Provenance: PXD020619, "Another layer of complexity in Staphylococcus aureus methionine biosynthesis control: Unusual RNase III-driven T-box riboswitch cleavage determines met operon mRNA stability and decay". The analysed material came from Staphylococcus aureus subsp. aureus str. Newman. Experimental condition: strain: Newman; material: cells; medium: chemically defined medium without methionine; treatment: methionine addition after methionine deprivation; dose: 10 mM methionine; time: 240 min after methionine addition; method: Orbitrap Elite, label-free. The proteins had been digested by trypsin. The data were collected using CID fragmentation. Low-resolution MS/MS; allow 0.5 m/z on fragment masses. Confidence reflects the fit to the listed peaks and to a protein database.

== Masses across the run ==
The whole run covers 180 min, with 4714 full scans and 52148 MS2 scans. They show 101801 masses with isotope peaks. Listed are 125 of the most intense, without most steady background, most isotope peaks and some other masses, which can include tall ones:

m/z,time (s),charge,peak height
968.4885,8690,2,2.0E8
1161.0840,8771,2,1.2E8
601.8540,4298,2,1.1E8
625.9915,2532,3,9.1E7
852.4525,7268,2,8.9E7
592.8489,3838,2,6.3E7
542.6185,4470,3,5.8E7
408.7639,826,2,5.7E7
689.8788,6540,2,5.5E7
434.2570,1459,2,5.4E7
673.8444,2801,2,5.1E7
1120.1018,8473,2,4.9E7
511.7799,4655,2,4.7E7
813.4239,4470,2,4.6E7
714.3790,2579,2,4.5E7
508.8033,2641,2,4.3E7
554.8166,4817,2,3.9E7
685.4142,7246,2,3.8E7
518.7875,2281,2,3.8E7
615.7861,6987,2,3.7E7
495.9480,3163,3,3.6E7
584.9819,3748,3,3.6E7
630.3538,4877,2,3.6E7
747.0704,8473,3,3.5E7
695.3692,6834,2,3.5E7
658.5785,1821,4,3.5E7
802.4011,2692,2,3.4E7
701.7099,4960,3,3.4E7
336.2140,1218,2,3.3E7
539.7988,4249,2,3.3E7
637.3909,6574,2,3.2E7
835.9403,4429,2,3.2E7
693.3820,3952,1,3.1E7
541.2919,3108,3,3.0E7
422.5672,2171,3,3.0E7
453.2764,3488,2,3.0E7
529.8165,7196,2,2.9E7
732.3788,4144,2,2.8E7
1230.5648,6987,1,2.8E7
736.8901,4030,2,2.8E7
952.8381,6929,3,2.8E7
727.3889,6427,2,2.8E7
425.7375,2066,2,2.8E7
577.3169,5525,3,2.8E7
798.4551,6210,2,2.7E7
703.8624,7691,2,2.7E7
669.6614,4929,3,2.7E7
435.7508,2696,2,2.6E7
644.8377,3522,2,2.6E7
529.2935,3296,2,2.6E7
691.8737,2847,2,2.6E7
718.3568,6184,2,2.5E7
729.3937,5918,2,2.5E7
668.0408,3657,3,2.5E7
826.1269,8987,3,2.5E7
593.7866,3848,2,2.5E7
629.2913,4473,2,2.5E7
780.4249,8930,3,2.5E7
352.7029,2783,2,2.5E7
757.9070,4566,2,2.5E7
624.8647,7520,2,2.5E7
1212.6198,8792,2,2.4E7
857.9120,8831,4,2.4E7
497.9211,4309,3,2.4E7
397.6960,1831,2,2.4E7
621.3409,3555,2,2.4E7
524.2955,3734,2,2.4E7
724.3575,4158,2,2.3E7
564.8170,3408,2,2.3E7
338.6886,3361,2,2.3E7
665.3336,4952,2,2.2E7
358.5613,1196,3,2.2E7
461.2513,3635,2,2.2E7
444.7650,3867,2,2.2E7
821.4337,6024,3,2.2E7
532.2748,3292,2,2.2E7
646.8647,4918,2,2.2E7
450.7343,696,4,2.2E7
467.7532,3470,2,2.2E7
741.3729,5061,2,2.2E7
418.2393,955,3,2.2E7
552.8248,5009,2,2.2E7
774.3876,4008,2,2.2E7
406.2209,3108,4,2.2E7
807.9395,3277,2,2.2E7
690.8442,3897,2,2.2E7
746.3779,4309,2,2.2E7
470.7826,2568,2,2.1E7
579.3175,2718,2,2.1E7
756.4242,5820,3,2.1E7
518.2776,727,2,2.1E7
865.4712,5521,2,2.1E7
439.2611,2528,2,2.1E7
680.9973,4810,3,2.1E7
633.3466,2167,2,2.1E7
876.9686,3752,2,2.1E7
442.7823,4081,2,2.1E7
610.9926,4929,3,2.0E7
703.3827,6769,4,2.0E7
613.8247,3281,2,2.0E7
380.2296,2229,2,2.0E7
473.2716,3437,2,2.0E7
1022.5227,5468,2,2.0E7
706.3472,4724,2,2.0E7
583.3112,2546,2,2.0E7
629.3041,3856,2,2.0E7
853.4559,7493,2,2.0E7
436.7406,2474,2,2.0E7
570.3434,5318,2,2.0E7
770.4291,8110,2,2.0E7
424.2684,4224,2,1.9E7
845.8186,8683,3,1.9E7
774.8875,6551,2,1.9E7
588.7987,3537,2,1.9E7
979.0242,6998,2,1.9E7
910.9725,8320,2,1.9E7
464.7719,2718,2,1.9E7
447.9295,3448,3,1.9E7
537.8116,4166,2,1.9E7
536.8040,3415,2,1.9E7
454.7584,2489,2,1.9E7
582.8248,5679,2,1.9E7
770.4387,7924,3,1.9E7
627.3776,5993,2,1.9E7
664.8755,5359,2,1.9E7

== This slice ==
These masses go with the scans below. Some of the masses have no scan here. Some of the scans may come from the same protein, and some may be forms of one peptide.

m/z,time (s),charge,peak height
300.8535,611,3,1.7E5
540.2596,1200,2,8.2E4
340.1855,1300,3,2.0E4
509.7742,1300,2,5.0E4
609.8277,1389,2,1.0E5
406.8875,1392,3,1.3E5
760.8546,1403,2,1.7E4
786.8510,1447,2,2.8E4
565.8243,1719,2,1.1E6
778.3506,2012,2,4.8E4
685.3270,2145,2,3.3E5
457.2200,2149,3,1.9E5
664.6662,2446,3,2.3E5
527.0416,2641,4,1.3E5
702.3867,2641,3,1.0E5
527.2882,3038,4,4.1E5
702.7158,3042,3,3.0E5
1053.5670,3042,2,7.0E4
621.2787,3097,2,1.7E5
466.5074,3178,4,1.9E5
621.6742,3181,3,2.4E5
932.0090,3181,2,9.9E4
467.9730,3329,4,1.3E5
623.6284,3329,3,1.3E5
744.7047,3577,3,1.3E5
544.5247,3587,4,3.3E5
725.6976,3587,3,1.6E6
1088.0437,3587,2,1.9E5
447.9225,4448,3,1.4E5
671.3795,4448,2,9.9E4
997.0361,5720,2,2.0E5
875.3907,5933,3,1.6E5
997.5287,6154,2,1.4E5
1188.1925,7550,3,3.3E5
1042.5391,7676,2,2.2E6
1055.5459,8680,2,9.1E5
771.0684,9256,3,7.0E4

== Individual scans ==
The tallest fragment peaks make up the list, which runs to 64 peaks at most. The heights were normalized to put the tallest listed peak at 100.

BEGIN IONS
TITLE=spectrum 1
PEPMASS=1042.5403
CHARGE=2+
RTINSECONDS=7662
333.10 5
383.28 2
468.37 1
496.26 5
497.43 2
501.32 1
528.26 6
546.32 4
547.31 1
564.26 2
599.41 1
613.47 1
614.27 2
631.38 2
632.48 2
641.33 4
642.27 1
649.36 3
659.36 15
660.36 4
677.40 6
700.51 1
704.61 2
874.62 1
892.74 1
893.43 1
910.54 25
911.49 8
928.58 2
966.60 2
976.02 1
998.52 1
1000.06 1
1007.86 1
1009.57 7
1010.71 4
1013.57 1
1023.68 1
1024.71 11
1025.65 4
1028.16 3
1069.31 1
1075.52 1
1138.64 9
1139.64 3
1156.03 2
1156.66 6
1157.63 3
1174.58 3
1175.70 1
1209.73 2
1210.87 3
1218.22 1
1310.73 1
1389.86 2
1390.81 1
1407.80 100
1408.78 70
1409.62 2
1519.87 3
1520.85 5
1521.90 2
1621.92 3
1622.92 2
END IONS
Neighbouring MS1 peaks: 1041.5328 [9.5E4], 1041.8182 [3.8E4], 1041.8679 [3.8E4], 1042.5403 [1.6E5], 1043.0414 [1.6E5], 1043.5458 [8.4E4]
Assignments: b5-H2O 546.32; b5-H2O M+1 547.31; a6 649.36; b6-H2O 659.36; b6 677.40; y12++ 704.61; y7 910.54; y7 M+1 911.49; b9-H2O 928.58; y8 1009.57; y8 M+1 1010.71; y9 1138.64; y9 M+1 1139.64; b11-H2O 1156.66; b11 1174.58; b11 M+1 1175.70; y10 1209.73; y12-H2O 1389.86; y12 1407.80; y12 M+1 1408.78; y13 1520.85; y13 M+1 1521.90; y14 1621.92; y14 M+1 1622.92
Putative peptide: EGLYTIPTAEVPLTNFYR, 99%
Source protein: Serine--tRNA ligase (serS, A6QD48)

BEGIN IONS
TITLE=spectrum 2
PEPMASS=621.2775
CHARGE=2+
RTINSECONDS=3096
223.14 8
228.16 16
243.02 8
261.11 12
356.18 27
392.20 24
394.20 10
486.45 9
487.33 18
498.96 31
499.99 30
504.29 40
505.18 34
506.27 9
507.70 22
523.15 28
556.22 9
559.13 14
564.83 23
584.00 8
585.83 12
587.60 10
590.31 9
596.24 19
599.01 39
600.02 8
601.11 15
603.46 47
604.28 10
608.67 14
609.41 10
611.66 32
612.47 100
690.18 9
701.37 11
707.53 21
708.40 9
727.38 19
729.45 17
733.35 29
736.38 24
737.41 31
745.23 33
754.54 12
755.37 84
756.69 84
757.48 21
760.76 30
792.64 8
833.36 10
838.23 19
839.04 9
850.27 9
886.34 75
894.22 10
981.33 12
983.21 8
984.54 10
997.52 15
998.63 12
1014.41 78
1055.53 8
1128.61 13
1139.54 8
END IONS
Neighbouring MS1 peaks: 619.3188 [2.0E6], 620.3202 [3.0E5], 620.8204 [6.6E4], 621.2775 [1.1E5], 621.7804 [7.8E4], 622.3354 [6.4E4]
Assignments: b2 228.16; y2-H2O 243.02; y2 261.11; b3 356.18; y3 392.20; b4 487.33; y8++ 507.70; y4 523.15; y9++ 564.83; a5 590.31; precursor-H2O++ 612.47; b6-H2O 701.37; y6 755.37; b7-NH3 833.36; b7 850.27; y7 886.34; b8 981.33; y8 1014.41
Putative peptide: INQMMTMMNK, 99%
Source protein: UPF0154 protein SAV1343 (SAV1343, P67290)

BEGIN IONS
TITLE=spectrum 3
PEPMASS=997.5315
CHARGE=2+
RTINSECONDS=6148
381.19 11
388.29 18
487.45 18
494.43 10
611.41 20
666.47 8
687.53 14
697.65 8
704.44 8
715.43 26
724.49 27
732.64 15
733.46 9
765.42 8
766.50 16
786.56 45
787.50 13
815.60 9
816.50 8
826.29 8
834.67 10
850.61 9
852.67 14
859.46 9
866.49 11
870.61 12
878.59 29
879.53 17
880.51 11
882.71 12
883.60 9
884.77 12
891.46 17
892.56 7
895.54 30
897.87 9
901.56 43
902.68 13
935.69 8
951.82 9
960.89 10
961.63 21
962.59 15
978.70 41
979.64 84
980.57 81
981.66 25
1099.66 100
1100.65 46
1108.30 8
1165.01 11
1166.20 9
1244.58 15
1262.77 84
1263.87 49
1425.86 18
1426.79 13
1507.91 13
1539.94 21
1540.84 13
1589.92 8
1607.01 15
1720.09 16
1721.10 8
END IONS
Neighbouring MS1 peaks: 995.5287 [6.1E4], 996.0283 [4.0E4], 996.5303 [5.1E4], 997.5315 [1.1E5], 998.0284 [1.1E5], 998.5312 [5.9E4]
Assignments: y3 388.29; y4 487.45; b6-NH3 715.43; y7 786.56; y7 M+1 787.50; b7-NH3 878.59; b7-NH3 M+1 879.53; y15-H2O++ 882.71; y15++ 891.46; b7 895.54; y8 901.56; y8 M+1 902.68; b8-NH3 979.64; y10 1099.66; y10 M+1 1100.65; y11 1262.77; y11 M+1 1263.87; y12 1425.86; y12 M+1 1426.79; b13 1507.91; y13 1539.94; y13 M+1 1540.84; b14-NH3 1589.92; b14 1607.01; b15 1720.09; b15 M+1 1721.10
Putative peptide: IVLENYYTPN[Deamidated]GEIVIQK, 90%
Source protein: Uncharacterized protein (NWMN_0526, A0A0H3K768)

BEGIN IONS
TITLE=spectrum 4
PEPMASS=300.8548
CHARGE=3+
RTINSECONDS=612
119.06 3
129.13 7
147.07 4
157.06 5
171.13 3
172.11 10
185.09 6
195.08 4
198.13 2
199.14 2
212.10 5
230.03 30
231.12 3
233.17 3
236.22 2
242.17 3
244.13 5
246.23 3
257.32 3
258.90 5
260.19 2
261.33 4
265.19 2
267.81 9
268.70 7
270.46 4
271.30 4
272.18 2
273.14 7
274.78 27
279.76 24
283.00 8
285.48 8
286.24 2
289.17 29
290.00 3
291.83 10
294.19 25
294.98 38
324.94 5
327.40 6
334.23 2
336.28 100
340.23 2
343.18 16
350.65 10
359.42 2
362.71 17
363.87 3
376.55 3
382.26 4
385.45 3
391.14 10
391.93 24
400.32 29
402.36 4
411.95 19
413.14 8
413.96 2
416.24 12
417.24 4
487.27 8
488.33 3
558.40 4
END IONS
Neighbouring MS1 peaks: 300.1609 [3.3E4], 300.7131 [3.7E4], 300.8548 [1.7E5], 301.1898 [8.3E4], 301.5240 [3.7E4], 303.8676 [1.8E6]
Assignments: y1 147.07; y3++ or b3++ 172.11; b2 230.03; y2 246.23; y5++ or b5++ 279.76; precursor-H2O+++ 294.98; y6++ 336.28; y3 or b3 343.18; y7++ 400.32
Putative peptide: TQISKPVK, 99%
Source protein: Serine--tRNA ligase (serS, A6QD48)

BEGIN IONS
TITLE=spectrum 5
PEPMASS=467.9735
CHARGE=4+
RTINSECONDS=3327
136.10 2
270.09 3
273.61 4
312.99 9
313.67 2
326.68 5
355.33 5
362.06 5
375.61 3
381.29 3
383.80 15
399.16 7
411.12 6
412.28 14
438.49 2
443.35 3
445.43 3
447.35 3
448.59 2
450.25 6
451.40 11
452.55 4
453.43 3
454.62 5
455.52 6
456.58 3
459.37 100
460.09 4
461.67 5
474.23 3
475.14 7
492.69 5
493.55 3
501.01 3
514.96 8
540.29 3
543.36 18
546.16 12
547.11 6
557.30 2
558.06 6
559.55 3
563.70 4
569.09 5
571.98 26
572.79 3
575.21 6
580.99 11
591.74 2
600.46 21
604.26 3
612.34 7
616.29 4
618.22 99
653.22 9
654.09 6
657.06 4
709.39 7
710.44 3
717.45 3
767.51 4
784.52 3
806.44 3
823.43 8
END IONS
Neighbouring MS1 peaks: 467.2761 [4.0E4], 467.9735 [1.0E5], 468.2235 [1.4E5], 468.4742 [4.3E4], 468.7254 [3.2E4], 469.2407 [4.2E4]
Assignments: imm. Y 136.10; b6-H2O++ 383.80; y3 399.16; y6++ or b3-NH3 412.28; y8++ 543.36; y4 546.16; y4 M+1 547.11; b4 557.30; b9-H2O++ 571.98; b9++ 580.99; y9++ 600.46; b5-NH3 or b10-H2O++ 653.22; y5 709.39; y5 M+1 710.44; y6 823.43
Putative peptide: QYHQLNYVNYFDHK, 99%
Source protein: Uncharacterized protein (NWMN_0526, A0A0H3K768)

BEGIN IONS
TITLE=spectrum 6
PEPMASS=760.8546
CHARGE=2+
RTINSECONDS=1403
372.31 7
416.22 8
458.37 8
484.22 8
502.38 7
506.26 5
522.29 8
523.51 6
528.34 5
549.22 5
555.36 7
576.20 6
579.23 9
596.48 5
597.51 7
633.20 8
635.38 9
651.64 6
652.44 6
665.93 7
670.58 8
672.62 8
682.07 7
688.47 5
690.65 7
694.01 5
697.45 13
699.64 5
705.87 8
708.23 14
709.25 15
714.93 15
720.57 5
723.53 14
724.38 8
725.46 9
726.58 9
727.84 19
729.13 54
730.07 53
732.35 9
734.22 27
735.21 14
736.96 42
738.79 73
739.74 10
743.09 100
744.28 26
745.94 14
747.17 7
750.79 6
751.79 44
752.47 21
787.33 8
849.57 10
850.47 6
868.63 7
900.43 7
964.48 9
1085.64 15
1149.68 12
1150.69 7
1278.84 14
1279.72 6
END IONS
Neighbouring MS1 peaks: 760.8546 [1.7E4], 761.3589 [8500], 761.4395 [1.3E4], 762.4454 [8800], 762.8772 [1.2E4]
Assignments: b3 372.31; a4 458.37; y4 522.29; y5 635.38; precursor-H2O++ 751.79; b7 787.33; y7 849.57; y7 M+1 850.47; b8-H2O 868.63; y8 964.48; y10 1149.68; y10 M+1 1150.69; y11 1278.84; y11 M+1 1279.72
Putative peptide: NKENADDVIAEM[Oxidation]R, 99%
Source protein: Serine--tRNA ligase (serS, A6QD48)

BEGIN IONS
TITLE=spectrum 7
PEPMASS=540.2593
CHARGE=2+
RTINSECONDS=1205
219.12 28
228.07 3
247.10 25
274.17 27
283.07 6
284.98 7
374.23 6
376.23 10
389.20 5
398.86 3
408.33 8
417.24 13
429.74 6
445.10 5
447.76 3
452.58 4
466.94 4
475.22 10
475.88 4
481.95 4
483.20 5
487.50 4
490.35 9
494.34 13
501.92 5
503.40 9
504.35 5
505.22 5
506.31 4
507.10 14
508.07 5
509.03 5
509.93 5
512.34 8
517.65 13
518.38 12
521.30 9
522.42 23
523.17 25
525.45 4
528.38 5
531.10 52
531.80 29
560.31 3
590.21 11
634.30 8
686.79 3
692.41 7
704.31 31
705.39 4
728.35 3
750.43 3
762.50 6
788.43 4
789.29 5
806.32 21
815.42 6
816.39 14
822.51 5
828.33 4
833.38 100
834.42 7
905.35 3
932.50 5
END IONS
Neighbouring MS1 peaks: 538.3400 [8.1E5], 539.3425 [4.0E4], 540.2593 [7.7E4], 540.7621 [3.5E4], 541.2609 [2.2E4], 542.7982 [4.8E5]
Assignments: a2 219.12; b2 247.10; y2 274.17; b3 376.23; y3 389.20; y7-H2O++ 408.33; y7++ 417.24; b4 490.35; precursor-H2O++ 531.10; b5-NH3 560.31; y5 590.21; y6 704.31; y6 M+1 705.39; b7-NH3 789.29; b7 806.32; y7-H2O 815.42; y7-NH3 816.39; y7 833.38; y7 M+1 834.42; b8 905.35; y8 932.50
Putative peptide: FVENSNDVR, 99%
Source protein: Uncharacterized protein (NWMN_0526, A0A0H3K768)

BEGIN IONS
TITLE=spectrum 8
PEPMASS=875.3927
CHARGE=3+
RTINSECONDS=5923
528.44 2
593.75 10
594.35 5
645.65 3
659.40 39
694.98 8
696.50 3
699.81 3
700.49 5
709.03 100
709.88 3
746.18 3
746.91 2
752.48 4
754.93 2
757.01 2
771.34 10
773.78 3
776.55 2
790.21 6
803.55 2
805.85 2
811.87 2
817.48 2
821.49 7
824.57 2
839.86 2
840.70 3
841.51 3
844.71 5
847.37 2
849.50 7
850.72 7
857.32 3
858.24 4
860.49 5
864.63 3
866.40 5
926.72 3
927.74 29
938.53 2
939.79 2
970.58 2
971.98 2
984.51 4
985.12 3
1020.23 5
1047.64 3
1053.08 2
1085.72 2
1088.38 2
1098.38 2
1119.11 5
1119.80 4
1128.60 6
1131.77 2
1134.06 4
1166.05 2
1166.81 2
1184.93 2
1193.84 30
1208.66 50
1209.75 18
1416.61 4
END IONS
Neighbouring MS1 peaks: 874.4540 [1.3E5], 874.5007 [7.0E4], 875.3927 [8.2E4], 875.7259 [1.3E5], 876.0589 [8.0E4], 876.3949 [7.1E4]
Assignments: b10++ 593.75; b11++ 659.40; b12++ 709.03; y7 771.34; b14++ 821.49; b16++ 927.74; b17++ 984.51; y21++ or b21++ 1193.84; y11 1208.66; y11 M+1 1209.75; b12 1416.61
Putative peptide: HTTQHGYTEMMVPQLVNADTMYG, 99%
Source protein: Serine--tRNA ligase (serS, A6QD48)

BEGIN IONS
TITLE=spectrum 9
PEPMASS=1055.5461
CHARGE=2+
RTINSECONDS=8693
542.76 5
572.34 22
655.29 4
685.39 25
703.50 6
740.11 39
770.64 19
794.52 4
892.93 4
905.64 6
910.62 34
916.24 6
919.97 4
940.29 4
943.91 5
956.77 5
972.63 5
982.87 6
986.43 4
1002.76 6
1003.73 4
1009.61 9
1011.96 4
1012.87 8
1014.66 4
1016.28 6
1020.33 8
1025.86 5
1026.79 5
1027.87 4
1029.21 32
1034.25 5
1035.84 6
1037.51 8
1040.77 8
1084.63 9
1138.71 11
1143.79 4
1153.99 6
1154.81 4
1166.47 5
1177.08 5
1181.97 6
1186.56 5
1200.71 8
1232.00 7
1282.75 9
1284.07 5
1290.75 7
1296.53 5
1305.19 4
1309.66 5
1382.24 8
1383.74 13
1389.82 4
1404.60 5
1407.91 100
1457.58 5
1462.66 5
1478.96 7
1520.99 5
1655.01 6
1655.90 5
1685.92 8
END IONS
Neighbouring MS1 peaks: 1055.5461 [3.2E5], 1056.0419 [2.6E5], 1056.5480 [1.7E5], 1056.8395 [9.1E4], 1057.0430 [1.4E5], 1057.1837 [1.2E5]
Assignments: b5-H2O 572.34; b6-H2O 685.39; b6 703.50; y7 910.62; b9 972.63; y8 1009.61; b10-NH3 1084.63; y9 1138.71; b11 1200.71; y12-H2O 1389.82; y12 1407.91; y13 1520.99
Putative peptide: [Delta:H(2)C(2)]-EGLYTIPTAEVPLTNFYR, 35%; alternatively anything else, 65%
Source protein: Serine--tRNA ligase (serS, A6QD48), if the peptide is right

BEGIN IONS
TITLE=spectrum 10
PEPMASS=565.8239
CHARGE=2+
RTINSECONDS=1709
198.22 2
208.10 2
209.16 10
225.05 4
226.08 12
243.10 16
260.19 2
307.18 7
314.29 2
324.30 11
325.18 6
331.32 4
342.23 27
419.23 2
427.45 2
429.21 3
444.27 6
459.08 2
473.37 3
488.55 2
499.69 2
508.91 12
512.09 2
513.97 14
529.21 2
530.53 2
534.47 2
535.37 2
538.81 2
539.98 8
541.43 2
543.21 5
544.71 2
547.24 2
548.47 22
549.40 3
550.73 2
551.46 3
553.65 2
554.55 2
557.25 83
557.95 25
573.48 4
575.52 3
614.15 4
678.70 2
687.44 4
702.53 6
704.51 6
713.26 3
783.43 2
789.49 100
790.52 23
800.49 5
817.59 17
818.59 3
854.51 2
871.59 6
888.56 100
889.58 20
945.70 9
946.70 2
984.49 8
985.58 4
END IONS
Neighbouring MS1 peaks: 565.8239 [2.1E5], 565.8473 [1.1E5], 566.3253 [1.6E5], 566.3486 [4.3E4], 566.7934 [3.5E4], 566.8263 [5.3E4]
Assignments: b2-H2O 225.05; b2-NH3 226.08; b2 243.10; y2 260.19; b3-H2O 324.30; y3 331.32; b3 342.23; b4 429.21; y4 444.27; y9++ 508.91; precursor-H2O++ 557.25; y5 573.48; b6 687.44; y6 702.53; y7 789.49; y7 M+1 790.52; b7 800.49; y8 888.56; y8 M+1 889.58; b9 984.49; b9 M+1 985.58
Putative peptide: NKVSEEIALK, 99%
Source protein: Serine--tRNA ligase (serS, A6QD48)

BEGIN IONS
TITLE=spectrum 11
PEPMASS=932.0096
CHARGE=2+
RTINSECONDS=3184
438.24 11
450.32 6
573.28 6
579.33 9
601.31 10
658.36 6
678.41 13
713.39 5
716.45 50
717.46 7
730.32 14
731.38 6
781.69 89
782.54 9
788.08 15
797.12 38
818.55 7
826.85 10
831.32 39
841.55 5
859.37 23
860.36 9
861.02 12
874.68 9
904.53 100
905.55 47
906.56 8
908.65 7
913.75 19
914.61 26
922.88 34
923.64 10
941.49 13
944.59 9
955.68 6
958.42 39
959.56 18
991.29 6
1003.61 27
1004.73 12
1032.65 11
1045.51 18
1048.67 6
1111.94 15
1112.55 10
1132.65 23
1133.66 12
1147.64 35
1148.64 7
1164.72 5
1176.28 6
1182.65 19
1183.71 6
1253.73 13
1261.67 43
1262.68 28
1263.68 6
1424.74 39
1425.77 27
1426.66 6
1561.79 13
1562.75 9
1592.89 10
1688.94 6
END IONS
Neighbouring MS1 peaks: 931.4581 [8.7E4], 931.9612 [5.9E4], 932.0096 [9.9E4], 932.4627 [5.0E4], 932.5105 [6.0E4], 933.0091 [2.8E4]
Assignments: y8 716.45; y8 M+1 717.46; y16-H2O++ 788.08; y16++ 797.12; b8 818.55; y9 831.32; y17++ 861.02; precursor-H2O++ 922.88; y10 944.59; b10 1032.65; y11 1045.51; b11 1147.64; b11 M+1 1148.64; y12-H2O 1164.72; y12 1182.65; y12 M+1 1183.71; y13 1253.73; y16 1592.89; b18 1688.94
Putative peptide: AAKPELAHTLN[Deamidated]GSGLAVGR, 98%
Source protein: Serine--tRNA ligase (serS, A6QD48)

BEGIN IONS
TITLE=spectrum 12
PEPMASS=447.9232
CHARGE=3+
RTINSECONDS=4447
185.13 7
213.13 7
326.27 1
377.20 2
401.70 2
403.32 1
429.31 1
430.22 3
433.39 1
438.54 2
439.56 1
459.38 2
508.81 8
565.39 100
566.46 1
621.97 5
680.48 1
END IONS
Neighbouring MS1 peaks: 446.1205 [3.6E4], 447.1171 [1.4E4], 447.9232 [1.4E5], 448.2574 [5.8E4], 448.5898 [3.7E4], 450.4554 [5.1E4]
Assignments: a2 185.13; b2 213.13; y9+++ 377.20; y6++ 401.70; y7++ 459.38; y8++ 508.81; y9++ 565.39; y10++ 621.97
Putative peptide: VILVDDHYIVR, 99%
Source protein: DNA-binding response regulator (NWMN_1740, A0A0H3K994)

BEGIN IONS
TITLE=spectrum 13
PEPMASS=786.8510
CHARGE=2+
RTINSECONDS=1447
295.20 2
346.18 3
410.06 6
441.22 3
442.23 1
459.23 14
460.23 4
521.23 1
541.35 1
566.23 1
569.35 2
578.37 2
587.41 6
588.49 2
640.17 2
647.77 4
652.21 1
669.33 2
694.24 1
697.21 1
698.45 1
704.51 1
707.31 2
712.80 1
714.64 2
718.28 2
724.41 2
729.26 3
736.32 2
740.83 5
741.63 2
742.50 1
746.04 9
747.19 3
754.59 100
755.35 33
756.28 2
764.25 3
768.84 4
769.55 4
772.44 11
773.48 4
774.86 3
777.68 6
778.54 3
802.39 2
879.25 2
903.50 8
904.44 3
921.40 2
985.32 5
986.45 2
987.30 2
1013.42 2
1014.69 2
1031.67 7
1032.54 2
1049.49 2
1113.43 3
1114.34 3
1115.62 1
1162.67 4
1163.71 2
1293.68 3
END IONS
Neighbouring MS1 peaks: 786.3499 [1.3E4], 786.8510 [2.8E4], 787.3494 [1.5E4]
Assignments: b3 410.06; y4-H2O 441.22; y4 459.23; y4 M+1 460.23; y5 587.41; y5 M+1 588.49; b5 669.33; y7 772.44; y7 M+1 773.48; y8 903.50; y8 M+1 904.44; b8 985.32; b8 M+1 986.45; y9 1031.67; y9 M+1 1032.54; b9 1113.43; y10 1162.67; y10 M+1 1163.71; y11 1293.68
Putative peptide: M[Oxidation]MMMQMGQKPSQK picked at isotope +1, 80%; alternatively MM[Oxidation]MMQMGQKPSQK picked at isotope +1, 15%
Source protein: UPF0154 protein SAV1343 (SAV1343, P67290)

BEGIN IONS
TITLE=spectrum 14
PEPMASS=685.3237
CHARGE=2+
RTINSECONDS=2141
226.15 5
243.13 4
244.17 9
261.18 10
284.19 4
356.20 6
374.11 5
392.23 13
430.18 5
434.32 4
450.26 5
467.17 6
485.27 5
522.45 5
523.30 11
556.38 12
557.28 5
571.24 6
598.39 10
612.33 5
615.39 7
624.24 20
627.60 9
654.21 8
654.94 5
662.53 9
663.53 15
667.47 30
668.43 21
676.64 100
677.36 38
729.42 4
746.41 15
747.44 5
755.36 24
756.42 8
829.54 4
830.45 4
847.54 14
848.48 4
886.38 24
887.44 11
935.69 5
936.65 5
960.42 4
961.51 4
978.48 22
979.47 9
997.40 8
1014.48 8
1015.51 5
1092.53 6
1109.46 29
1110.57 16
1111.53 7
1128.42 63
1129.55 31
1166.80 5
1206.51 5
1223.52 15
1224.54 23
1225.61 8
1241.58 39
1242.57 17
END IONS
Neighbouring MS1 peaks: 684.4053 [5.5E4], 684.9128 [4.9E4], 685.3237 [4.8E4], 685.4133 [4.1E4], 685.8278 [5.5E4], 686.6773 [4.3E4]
Compared with scan 2, the neutral mass is about 128.09 Da heavier. The peaks in common include scan 2's y2, y3, y4, y6, y7 and y8. Moved by the same mass: that scan's b2 to 356.20 (b3 here), b4 to 615.39 (b5 here), b7 to 978.48 (b8 here), b8 to 1109.46 (b9 here).
Assignments: y2-H2O 243.13; y2-NH3 244.17; y2 261.18; b3 356.20; y3-H2O 374.11; y3 392.23; b4-NH3 467.17; y4 523.30; b5-NH3 598.39; b5 615.39; y5 624.24; precursor-H2O++ 676.64; b6-NH3 729.42; b6 746.41; b6 M+1 747.44; y6 755.36; y6 M+1 756.42; b7-H2O 829.54; b7-NH3 830.45; b7 847.54; b7 M+1 848.48; y7 886.38; y7 M+1 887.44; b8-H2O 960.42; b8 978.48; b8 M+1 979.47; y8-NH3 997.40; y8 1014.48; y8 M+1 1015.51; b9-NH3 1092.53; b9 1109.46; b9 M+1 1110.57; y9 1128.42; y9 M+1 1129.55; b10-NH3 1206.51; b10 1223.52; y10-NH3 1224.54; y10-NH3 M+1 1225.61; y10 1241.58; y10 M+1 1242.57
Putative peptide: KINQMMTMMNK, 99%
Source protein: UPF0154 protein SAV1343 (SAV1343, P67290)

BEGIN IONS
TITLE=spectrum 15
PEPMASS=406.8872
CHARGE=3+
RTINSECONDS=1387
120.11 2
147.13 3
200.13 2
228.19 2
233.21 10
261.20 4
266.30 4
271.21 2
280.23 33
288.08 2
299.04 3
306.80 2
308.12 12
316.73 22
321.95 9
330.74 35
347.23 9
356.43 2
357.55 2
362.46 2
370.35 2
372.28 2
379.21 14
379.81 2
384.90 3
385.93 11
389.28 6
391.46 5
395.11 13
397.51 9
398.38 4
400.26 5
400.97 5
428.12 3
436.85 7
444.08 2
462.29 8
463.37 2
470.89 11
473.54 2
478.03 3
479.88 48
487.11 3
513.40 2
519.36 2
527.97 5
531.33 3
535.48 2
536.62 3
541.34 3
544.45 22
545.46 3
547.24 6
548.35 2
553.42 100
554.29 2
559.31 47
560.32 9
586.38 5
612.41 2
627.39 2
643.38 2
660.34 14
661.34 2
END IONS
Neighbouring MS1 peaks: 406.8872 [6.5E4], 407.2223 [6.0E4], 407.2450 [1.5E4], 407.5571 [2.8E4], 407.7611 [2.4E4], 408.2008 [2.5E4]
Assignments: imm. F 120.11; y1 147.13; y2-H2O 228.19; a2 233.21; b2 261.20; y5++ 280.23; b5-H2O++ 321.95; b5++ 330.74; y3 347.23; b6++ 379.21; a3 389.28; b3-NH3 400.26; b7++ 436.85; y4 462.29; y4 M+1 463.37; y8-H2O++ 470.89; y8++ 479.88; b4 531.33; y9-H2O++ 544.45; y9++ 553.42; y5 559.31; y5 M+1 560.32; b5 660.34; b5 M+1 661.34
Putative peptide: LFRNEPDTVK, 99%
Source protein: Serine--tRNA ligase (serS, A6QD48)

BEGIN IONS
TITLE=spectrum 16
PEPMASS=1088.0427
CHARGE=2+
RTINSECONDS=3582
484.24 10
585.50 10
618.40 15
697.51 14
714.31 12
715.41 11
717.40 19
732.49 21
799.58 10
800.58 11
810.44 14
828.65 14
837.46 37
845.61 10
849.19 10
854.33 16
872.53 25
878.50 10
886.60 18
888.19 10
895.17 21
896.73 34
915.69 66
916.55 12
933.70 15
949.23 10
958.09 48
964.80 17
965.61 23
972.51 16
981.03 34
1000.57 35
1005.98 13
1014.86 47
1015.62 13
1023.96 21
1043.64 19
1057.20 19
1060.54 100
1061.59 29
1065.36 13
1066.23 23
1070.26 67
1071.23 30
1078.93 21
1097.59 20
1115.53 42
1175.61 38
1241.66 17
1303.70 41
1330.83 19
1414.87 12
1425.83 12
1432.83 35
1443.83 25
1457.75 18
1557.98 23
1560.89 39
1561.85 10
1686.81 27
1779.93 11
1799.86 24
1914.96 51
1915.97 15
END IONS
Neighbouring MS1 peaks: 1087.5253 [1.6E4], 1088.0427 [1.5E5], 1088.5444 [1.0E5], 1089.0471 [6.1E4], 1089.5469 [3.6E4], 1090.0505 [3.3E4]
Assignments: b5-H2O 484.24; y5 618.40; y6-H2O 714.31; y6 732.49; y14-H2O++ or y7-NH3 828.65; y14++ 837.46; y7 845.61; b8-H2O 854.33; b8 872.53; y15++ 895.17; b17++ 958.09; y17++ 981.03; b9 1000.57; y9-NH3 1043.64; y9 1060.54; y9 M+1 1061.59; precursor-H2O++ 1078.93; b10-H2O 1097.59; b10 1115.53; y10 1175.61; y11 1303.70; b12 1330.83; b13-H2O 1425.83; y12 1432.83; b13 1443.83; b14 1557.98; y13 1560.89; y13 M+1 1561.85; b15 1686.81; b16 1799.86; b17 1914.96; b17 M+1 1915.97
Putative peptide: TLGDDIKEKDSQLNEIDNK, 99%
Source protein: Serine--tRNA ligase (serS, A6QD48)

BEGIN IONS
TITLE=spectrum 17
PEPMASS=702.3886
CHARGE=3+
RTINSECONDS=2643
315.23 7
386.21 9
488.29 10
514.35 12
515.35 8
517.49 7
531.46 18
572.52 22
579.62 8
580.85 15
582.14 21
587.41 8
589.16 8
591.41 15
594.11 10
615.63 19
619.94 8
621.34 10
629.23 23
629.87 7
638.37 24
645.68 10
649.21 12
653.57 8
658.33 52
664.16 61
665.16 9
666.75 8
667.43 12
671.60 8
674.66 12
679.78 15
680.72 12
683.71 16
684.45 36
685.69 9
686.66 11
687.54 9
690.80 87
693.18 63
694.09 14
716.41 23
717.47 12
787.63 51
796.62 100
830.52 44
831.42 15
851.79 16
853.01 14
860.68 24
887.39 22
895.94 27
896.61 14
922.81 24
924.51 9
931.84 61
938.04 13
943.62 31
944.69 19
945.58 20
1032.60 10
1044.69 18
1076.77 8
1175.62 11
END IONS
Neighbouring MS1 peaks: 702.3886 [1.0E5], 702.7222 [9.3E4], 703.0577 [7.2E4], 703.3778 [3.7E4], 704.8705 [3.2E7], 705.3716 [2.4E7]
Assignments: b3 315.23; b4 386.21; b5 514.35; b10++ or y16+++ 531.46; y6 572.52; b11++ 582.14; y12++ 591.41; b12++ 638.37; y20+++ 664.16; y14++ 683.71; b13-H2O++ 686.66; y8 716.41; y8 M+1 717.47; y16++ 796.62; y9 830.52; y9 M+1 831.42; y17++ 860.68; y18++ 895.94; b9 924.51; y19++ 931.84; y10 943.62; y10 M+1 944.69; y11 1044.69
Putative peptide: DKAAKPELAHTLNGSGLAVGR, 99%
Source protein: Serine--tRNA ligase (serS, A6QD48)

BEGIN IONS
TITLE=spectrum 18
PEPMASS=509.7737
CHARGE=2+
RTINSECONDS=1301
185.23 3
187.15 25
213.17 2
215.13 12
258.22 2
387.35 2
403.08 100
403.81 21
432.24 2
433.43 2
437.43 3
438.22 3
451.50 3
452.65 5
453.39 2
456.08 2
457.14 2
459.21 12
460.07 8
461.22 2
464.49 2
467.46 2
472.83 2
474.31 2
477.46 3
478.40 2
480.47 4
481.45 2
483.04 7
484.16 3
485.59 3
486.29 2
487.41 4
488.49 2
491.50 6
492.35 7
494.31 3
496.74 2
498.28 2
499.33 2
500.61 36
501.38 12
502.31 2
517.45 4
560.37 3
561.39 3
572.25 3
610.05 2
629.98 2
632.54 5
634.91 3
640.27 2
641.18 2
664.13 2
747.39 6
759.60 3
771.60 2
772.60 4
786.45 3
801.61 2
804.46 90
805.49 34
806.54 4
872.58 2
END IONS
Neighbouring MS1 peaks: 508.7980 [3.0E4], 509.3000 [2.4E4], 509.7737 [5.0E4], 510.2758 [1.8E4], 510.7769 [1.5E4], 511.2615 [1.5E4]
Assignments: a2 187.15; b2 215.13; y2-H2O 258.22; y7++ 403.08; y8++ 459.21; y4-H2O 499.33; precursor-H2O++ 500.61; y4 517.45; y6 747.39; y7-H2O 786.45; y7 804.46; y7 M+1 805.49; b8 872.58
Putative peptide: TLGDDIKEK, 99%
Source protein: Serine--tRNA ligase (serS, A6QD48)

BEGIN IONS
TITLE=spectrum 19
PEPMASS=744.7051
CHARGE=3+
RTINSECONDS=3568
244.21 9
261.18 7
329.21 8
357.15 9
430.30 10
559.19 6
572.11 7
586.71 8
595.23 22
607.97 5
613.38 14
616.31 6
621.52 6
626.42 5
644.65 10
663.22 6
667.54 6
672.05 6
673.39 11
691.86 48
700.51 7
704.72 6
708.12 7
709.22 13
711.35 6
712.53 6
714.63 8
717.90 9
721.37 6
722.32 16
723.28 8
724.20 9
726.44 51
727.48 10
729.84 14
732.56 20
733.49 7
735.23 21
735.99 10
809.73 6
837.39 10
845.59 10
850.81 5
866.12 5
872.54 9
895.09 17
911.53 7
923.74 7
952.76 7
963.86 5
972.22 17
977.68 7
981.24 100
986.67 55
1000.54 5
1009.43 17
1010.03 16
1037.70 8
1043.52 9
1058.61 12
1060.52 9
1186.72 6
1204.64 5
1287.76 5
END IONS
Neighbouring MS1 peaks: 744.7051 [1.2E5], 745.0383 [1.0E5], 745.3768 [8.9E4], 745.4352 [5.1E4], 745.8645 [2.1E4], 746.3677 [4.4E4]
Relative to scan 16, the neutral mass is about 57.02 Da heavier. Recurring here: scan 16's y6, y7, y9, y14++, y15++ and y17++. Shifted by that mass, divided by the ion's charge: that scan's b17++ to 986.67.
Assignments: a2 or y2-NH3 244.21; y2 261.18; b3 329.21; b5 559.19; b10++ 586.71; y6 732.56; y6 M+1 733.49; y14++ 837.39; y7 845.59; b15++ 872.54; y15++ 895.09; b8-H2O 911.53; y16++ 952.76; y17-H2O++ 972.22; y17++ 981.24; b17++ 986.67; y18++ 1037.70; b18++ or y9-NH3 1043.52; y9 1060.52
Putative peptide: [Carbamidomethyl]-TLGDDIKEKDSQLNEIDNK, 70%; alternatively anything else, 30%
Source protein: Serine--tRNA ligase (serS, A6QD48), if the peptide is right

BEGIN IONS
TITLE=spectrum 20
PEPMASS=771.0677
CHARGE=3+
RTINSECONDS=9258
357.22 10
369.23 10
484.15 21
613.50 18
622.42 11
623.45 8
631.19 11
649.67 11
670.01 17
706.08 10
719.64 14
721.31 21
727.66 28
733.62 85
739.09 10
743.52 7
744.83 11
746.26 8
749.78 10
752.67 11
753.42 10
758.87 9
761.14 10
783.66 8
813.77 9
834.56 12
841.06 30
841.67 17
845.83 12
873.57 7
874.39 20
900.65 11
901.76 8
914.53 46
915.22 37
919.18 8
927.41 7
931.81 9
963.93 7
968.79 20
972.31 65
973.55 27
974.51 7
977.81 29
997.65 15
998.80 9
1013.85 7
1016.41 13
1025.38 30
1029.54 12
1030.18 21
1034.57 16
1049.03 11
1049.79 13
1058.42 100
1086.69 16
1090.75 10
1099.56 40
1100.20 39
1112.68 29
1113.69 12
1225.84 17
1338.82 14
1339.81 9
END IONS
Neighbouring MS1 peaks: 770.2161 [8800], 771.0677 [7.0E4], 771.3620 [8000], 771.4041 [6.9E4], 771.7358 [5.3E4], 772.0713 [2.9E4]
Assignments: b3 357.22; y11++ 613.50; y12++ 670.01; y16++ 927.41; y8 or y17-H2O++ 968.79; b8 972.31; y17++ 977.81; y9 1025.38; y10 1112.68; y10 M+1 1113.69; y11 1225.84; y12 1338.82; y12 M+1 1339.81
Putative peptide: NNQTSWIKILSGFASDSKWK picked at isotope +1, 40%; alternatively ALLASSGQGDGKGGVIWHTQGSGK, 15%; alternatively anything else, 45%

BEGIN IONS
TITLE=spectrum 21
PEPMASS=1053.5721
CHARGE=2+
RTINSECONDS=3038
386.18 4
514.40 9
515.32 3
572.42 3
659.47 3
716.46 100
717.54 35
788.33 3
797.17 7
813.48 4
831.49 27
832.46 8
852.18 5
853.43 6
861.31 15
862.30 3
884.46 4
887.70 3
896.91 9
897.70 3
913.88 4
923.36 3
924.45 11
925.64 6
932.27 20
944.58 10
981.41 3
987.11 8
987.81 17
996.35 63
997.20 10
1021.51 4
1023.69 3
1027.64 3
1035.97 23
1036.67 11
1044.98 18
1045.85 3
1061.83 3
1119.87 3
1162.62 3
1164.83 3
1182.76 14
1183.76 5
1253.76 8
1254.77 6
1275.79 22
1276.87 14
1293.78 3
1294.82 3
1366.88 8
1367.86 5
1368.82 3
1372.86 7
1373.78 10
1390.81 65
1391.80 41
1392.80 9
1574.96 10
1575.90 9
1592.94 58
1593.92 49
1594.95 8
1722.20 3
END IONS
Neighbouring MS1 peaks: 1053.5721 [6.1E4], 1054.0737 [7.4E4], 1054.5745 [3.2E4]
Compared with scan 17, the neutral mass is about 0.99 Da heavier. Shared peaks include that scan's b4, b5, b9, y6, y8 and y19++.
Assignments: b4 386.18; b5 514.40; y6 572.42; y7 659.47; y8 716.46; y8 M+1 717.54; y16++ 797.17; y9-H2O 813.48; y9 831.49; y9 M+1 832.46; y17-H2O++ 852.18; b8 853.43; y17++ 861.31; y18-H2O++ 887.70; y18++ 896.91; b9 924.45; b9 M+1 925.64; y19++ 932.27; y10 944.58; y20-H2O++ 987.11; y20++ 996.35; y11-H2O 1027.64; precursor-H2O++ 1044.98; b10 1061.83; b11 1162.62; y12-H2O 1164.83; y12 1182.76; y12 M+1 1183.76; y13 1253.76; y13 M+1 1254.77; b12 1275.79; b12 M+1 1276.87; y14 1366.88; y14 M+1 1367.86; b13-H2O 1372.86; b13-NH3 1373.78; b13 1390.81; b13 M+1 1391.80; y16-H2O or b16-NH3 1574.96; y16 1592.94; y16 M+1 1593.92
Putative peptide: DKAAKPELAHTLN[Deamidated]GSGLAVGR, 99%
Source protein: Serine--tRNA ligase (serS, A6QD48)

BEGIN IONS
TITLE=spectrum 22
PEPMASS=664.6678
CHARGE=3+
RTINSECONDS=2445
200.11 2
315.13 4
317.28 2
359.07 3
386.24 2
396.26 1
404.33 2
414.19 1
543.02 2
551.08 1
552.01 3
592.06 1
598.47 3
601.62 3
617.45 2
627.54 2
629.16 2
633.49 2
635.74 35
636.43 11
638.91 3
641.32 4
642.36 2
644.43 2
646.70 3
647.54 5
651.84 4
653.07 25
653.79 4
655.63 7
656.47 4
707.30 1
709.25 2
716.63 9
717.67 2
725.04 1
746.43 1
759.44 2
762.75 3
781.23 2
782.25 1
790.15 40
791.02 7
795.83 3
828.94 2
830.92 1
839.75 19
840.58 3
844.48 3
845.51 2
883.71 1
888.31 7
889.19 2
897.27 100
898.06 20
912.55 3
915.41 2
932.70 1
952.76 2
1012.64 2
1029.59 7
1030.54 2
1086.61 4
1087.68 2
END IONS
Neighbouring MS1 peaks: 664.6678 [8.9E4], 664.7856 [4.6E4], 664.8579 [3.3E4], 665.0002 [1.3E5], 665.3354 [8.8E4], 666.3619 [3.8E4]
Assignments: b3 315.13; y9++ 552.01; y10++ 601.62; y11++ 651.84; y12++ 716.63; y6 759.44; y13++ 790.15; y14++ 839.75; y15++ 897.27
Putative peptide: AQDVFETVSQKPHYTNK, 99%
Source protein: DNA-binding response regulator (NWMN_1740, A0A0H3K994)

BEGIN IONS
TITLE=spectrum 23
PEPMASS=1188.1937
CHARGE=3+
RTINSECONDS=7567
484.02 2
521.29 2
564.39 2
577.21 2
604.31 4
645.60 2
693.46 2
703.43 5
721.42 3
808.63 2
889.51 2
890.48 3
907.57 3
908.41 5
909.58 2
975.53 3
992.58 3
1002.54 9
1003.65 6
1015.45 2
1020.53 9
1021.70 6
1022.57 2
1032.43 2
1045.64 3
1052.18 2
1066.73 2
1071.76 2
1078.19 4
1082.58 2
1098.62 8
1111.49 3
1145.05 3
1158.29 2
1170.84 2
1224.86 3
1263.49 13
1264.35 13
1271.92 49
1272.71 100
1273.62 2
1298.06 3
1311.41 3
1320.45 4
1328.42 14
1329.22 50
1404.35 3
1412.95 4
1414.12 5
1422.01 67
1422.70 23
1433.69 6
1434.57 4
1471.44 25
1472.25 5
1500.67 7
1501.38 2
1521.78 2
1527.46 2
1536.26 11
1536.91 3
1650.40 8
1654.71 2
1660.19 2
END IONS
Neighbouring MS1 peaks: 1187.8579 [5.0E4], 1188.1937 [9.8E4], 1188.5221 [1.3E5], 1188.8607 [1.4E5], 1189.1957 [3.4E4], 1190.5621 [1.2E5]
Assignments: y4 521.29; b5-H2O 604.31; b6-H2O 703.43; b6 721.42; b7 907.57; b8-H2O 1002.54; b8-H2O M+1 1003.65; b8 1020.53; b8 M+1 1021.70; y18++ 1098.62; y21-NH3++ or y21-H2O++ 1263.49; y21++ 1271.92; y11-H2O or y22++ 1328.42; y23++ 1422.01; y12 1433.69; y12 M+1 1434.57; y24++ 1471.44; b25++ 1521.78
Putative peptide: TYDLEVWLPSYNDYKEISSC[Carbamidomethyl]SN[Deamidated]C[Carbamidomethyl]TDFQAR, 35%; alternatively TYDIEVWLPSYNDYKEISSC[Carbamidomethyl]SN[Deamidated]C[Carbamidomethyl]TDFQAR, 35%; alternatively TYDLEVWLPSYN[Deamidated]DYKEISSC[Carbamidomethyl]SNC[Carbamidomethyl]TDFQAR, 5%; alternatively anything else, 25%
Source protein: Serine--tRNA ligase (serS, A6QD48), if the peptide is right

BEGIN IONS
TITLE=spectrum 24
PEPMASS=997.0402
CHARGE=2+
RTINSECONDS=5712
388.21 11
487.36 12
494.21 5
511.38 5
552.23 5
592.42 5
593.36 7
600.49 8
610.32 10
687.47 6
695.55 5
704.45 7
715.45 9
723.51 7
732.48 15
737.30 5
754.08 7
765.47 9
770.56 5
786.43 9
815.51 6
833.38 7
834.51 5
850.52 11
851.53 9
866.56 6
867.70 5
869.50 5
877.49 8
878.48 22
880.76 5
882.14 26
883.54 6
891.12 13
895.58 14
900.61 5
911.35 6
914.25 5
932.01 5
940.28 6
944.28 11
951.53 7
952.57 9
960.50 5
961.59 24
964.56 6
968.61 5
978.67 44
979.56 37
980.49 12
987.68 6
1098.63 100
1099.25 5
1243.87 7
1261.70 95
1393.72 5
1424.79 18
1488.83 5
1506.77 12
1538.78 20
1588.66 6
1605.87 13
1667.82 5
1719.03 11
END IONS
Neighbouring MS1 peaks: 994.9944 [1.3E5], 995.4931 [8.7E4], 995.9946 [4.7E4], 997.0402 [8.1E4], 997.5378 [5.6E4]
Relative to scan 3, this peptide measures about 0.98 Da lighter. The peaks in common include scan 3's b7, y3, y4, y7 and y15++.
Assignments: y3 388.21; y4 487.36; b5-NH3 552.23; y5 600.49; a6 704.45; b6-NH3 715.45; b6 732.48; y7 786.43; b7-H2O 877.49; b7-NH3 878.48; y15-H2O++ 882.14; y8-NH3 883.54; y15++ 891.12; b7 895.58; y8 900.61; a8 968.61; b8-H2O 978.67; y10 1098.63; y11 1261.70; b12 1393.72; y12 1424.79; b13-H2O 1488.83; b13 1506.77; y13 1538.78; b14 1605.87; y14 1667.82; b15 1719.03
Putative peptide: IVLENYYTPNGEIVIQK, 99%
Source protein: Uncharacterized protein (NWMN_0526, A0A0H3K768)

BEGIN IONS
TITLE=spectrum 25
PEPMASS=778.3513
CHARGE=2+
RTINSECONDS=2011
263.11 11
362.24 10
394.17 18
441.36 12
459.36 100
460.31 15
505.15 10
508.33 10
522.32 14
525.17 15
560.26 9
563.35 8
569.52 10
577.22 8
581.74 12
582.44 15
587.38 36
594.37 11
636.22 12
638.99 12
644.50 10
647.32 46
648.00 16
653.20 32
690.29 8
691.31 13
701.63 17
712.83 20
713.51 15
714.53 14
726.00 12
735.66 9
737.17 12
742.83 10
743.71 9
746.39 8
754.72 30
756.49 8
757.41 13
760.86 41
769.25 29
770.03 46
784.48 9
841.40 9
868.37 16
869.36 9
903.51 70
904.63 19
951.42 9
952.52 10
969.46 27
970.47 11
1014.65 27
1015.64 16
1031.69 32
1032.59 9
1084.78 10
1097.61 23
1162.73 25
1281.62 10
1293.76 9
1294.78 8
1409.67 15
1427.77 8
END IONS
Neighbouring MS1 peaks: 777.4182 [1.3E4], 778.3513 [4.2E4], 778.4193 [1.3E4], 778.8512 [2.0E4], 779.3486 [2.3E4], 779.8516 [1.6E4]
Assignments: b2 263.11; y3 362.24; b3 394.17; y4-H2O 441.36; y4 459.36; y4 M+1 460.31; b4 525.17; y5 587.38; b5-NH3 636.22; y11++ 647.32; b5 653.20; y12++ 712.83; precursor-H2O++ 769.25; b6 784.48; b7 841.40; y8 903.51; y8 M+1 904.63; b8-H2O 951.42; b8-NH3 952.52; b8 969.46; b8 M+1 970.47; y9-NH3 1014.65; y9-NH3 M+1 1015.64; y9 1031.69; y9 M+1 1032.59; b9 1097.61; y10 1162.73; b11 1281.62; y11 1293.76; y11 M+1 1294.78; b12 1409.67
Putative peptide: MMMMQMGQKPSQK, 99%
Source protein: UPF0154 protein SAV1343 (SAV1343, P67290)

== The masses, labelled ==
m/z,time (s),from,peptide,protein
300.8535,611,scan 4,TQISKPVK,serS
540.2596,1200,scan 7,FVENSNDVR,Uncharacterized protein (A0A0H3K768)
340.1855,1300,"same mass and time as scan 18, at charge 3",TLGDDIKEK,serS
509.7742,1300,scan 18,TLGDDIKEK,serS
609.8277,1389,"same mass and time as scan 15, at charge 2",LFRNEPDTVK,serS
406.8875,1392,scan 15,LFRNEPDTVK,serS
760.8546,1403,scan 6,NKENADDVIAEM[Oxidation]R,serS
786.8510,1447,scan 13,M[Oxidation]MMMQMGQKPSQK picked at isotope +1 (site uncertain),SAV1343
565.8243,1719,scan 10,NKVSEEIALK,serS
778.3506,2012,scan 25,MMMMQMGQKPSQK,SAV1343
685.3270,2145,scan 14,KINQMMTMMNK,SAV1343
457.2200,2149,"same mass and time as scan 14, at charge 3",KINQMMTMMNK,SAV1343
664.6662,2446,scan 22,AQDVFETVSQKPHYTNK,DNA-binding response regulator (A0A0H3K994)
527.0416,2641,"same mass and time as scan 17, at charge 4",DKAAKPELAHTLNGSGLAVGR,serS
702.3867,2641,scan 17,DKAAKPELAHTLNGSGLAVGR,serS
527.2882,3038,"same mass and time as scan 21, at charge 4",DKAAKPELAHTLN[Deamidated]GSGLAVGR,serS
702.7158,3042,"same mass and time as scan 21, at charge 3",DKAAKPELAHTLN[Deamidated]GSGLAVGR,serS
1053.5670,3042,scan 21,DKAAKPELAHTLN[Deamidated]GSGLAVGR,serS
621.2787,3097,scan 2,INQMMTMMNK,SAV1343
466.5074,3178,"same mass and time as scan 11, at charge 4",AAKPELAHTLN[Deamidated]GSGLAVGR,serS
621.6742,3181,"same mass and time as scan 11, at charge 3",AAKPELAHTLN[Deamidated]GSGLAVGR,serS
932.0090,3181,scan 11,AAKPELAHTLN[Deamidated]GSGLAVGR,serS
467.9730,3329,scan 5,QYHQLNYVNYFDHK,Uncharacterized protein (A0A0H3K768)
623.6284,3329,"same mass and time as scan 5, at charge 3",QYHQLNYVNYFDHK,Uncharacterized protein (A0A0H3K768)
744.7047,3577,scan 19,[Carbamidomethyl]-TLGDDIKEKDSQLNEIDNK (uncertain),"serS, if the peptide is right"
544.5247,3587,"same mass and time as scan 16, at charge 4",TLGDDIKEKDSQLNEIDNK,serS
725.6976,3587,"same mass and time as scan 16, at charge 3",TLGDDIKEKDSQLNEIDNK,serS
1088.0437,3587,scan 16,TLGDDIKEKDSQLNEIDNK,serS
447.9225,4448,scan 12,VILVDDHYIVR,DNA-binding response regulator (A0A0H3K994)
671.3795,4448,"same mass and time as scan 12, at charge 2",VILVDDHYIVR,DNA-binding response regulator (A0A0H3K994)
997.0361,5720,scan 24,IVLENYYTPNGEIVIQK,Uncharacterized protein (A0A0H3K768)
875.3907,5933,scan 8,HTTQHGYTEMMVPQLVNADTMYG,serS
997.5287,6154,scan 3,IVLENYYTPN[Deamidated]GEIVIQK,Uncharacterized protein (A0A0H3K768)
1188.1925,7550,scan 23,TYDLEVWLPSYNDYKEISSC[Carbamidomethyl]SN[Deamidated]C[Carbamidomethyl]TDFQAR (only a guess),"serS, if the peptide is right"
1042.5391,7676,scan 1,EGLYTIPTAEVPLTNFYR,serS
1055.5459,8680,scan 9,[Delta:H(2)C(2)]-EGLYTIPTAEVPLTNFYR (only a guess),"serS, if the peptide is right"
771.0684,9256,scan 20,NNQTSWIKILSGFASDSKWK picked at isotope +1 (only a guess),-

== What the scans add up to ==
- Scans 1, 4, 6, 8, 10, 11, 15, 16, 17, 18 and 21: 10 peptides of Serine--tRNA ligase (serS, A6QD48). These scans cover residues 6-15, 53-62, 65-96, 185-207, 224-241, 371-391 and 421-428 of its 428 residues. Scans 9, 19 and 23 may belong here too.
- Scans 2, 13, 14 and 25: 3 peptides of UPF0154 protein SAV1343 (SAV1343, P67290). These scans cover residues 46-69 of its 80 residues.
- Scans 3, 5, 7 and 24: 3 peptides of Uncharacterized protein (NWMN_0526, A0A0H3K768). These scans cover residues 93-101, 118-131 and 158-174 of its 490 residues.
- Scans 12 and 22: 2 peptides of DNA-binding response regulator (NWMN_1740, A0A0H3K994). These scans cover residues 4-14 and 130-146 of its 207 residues.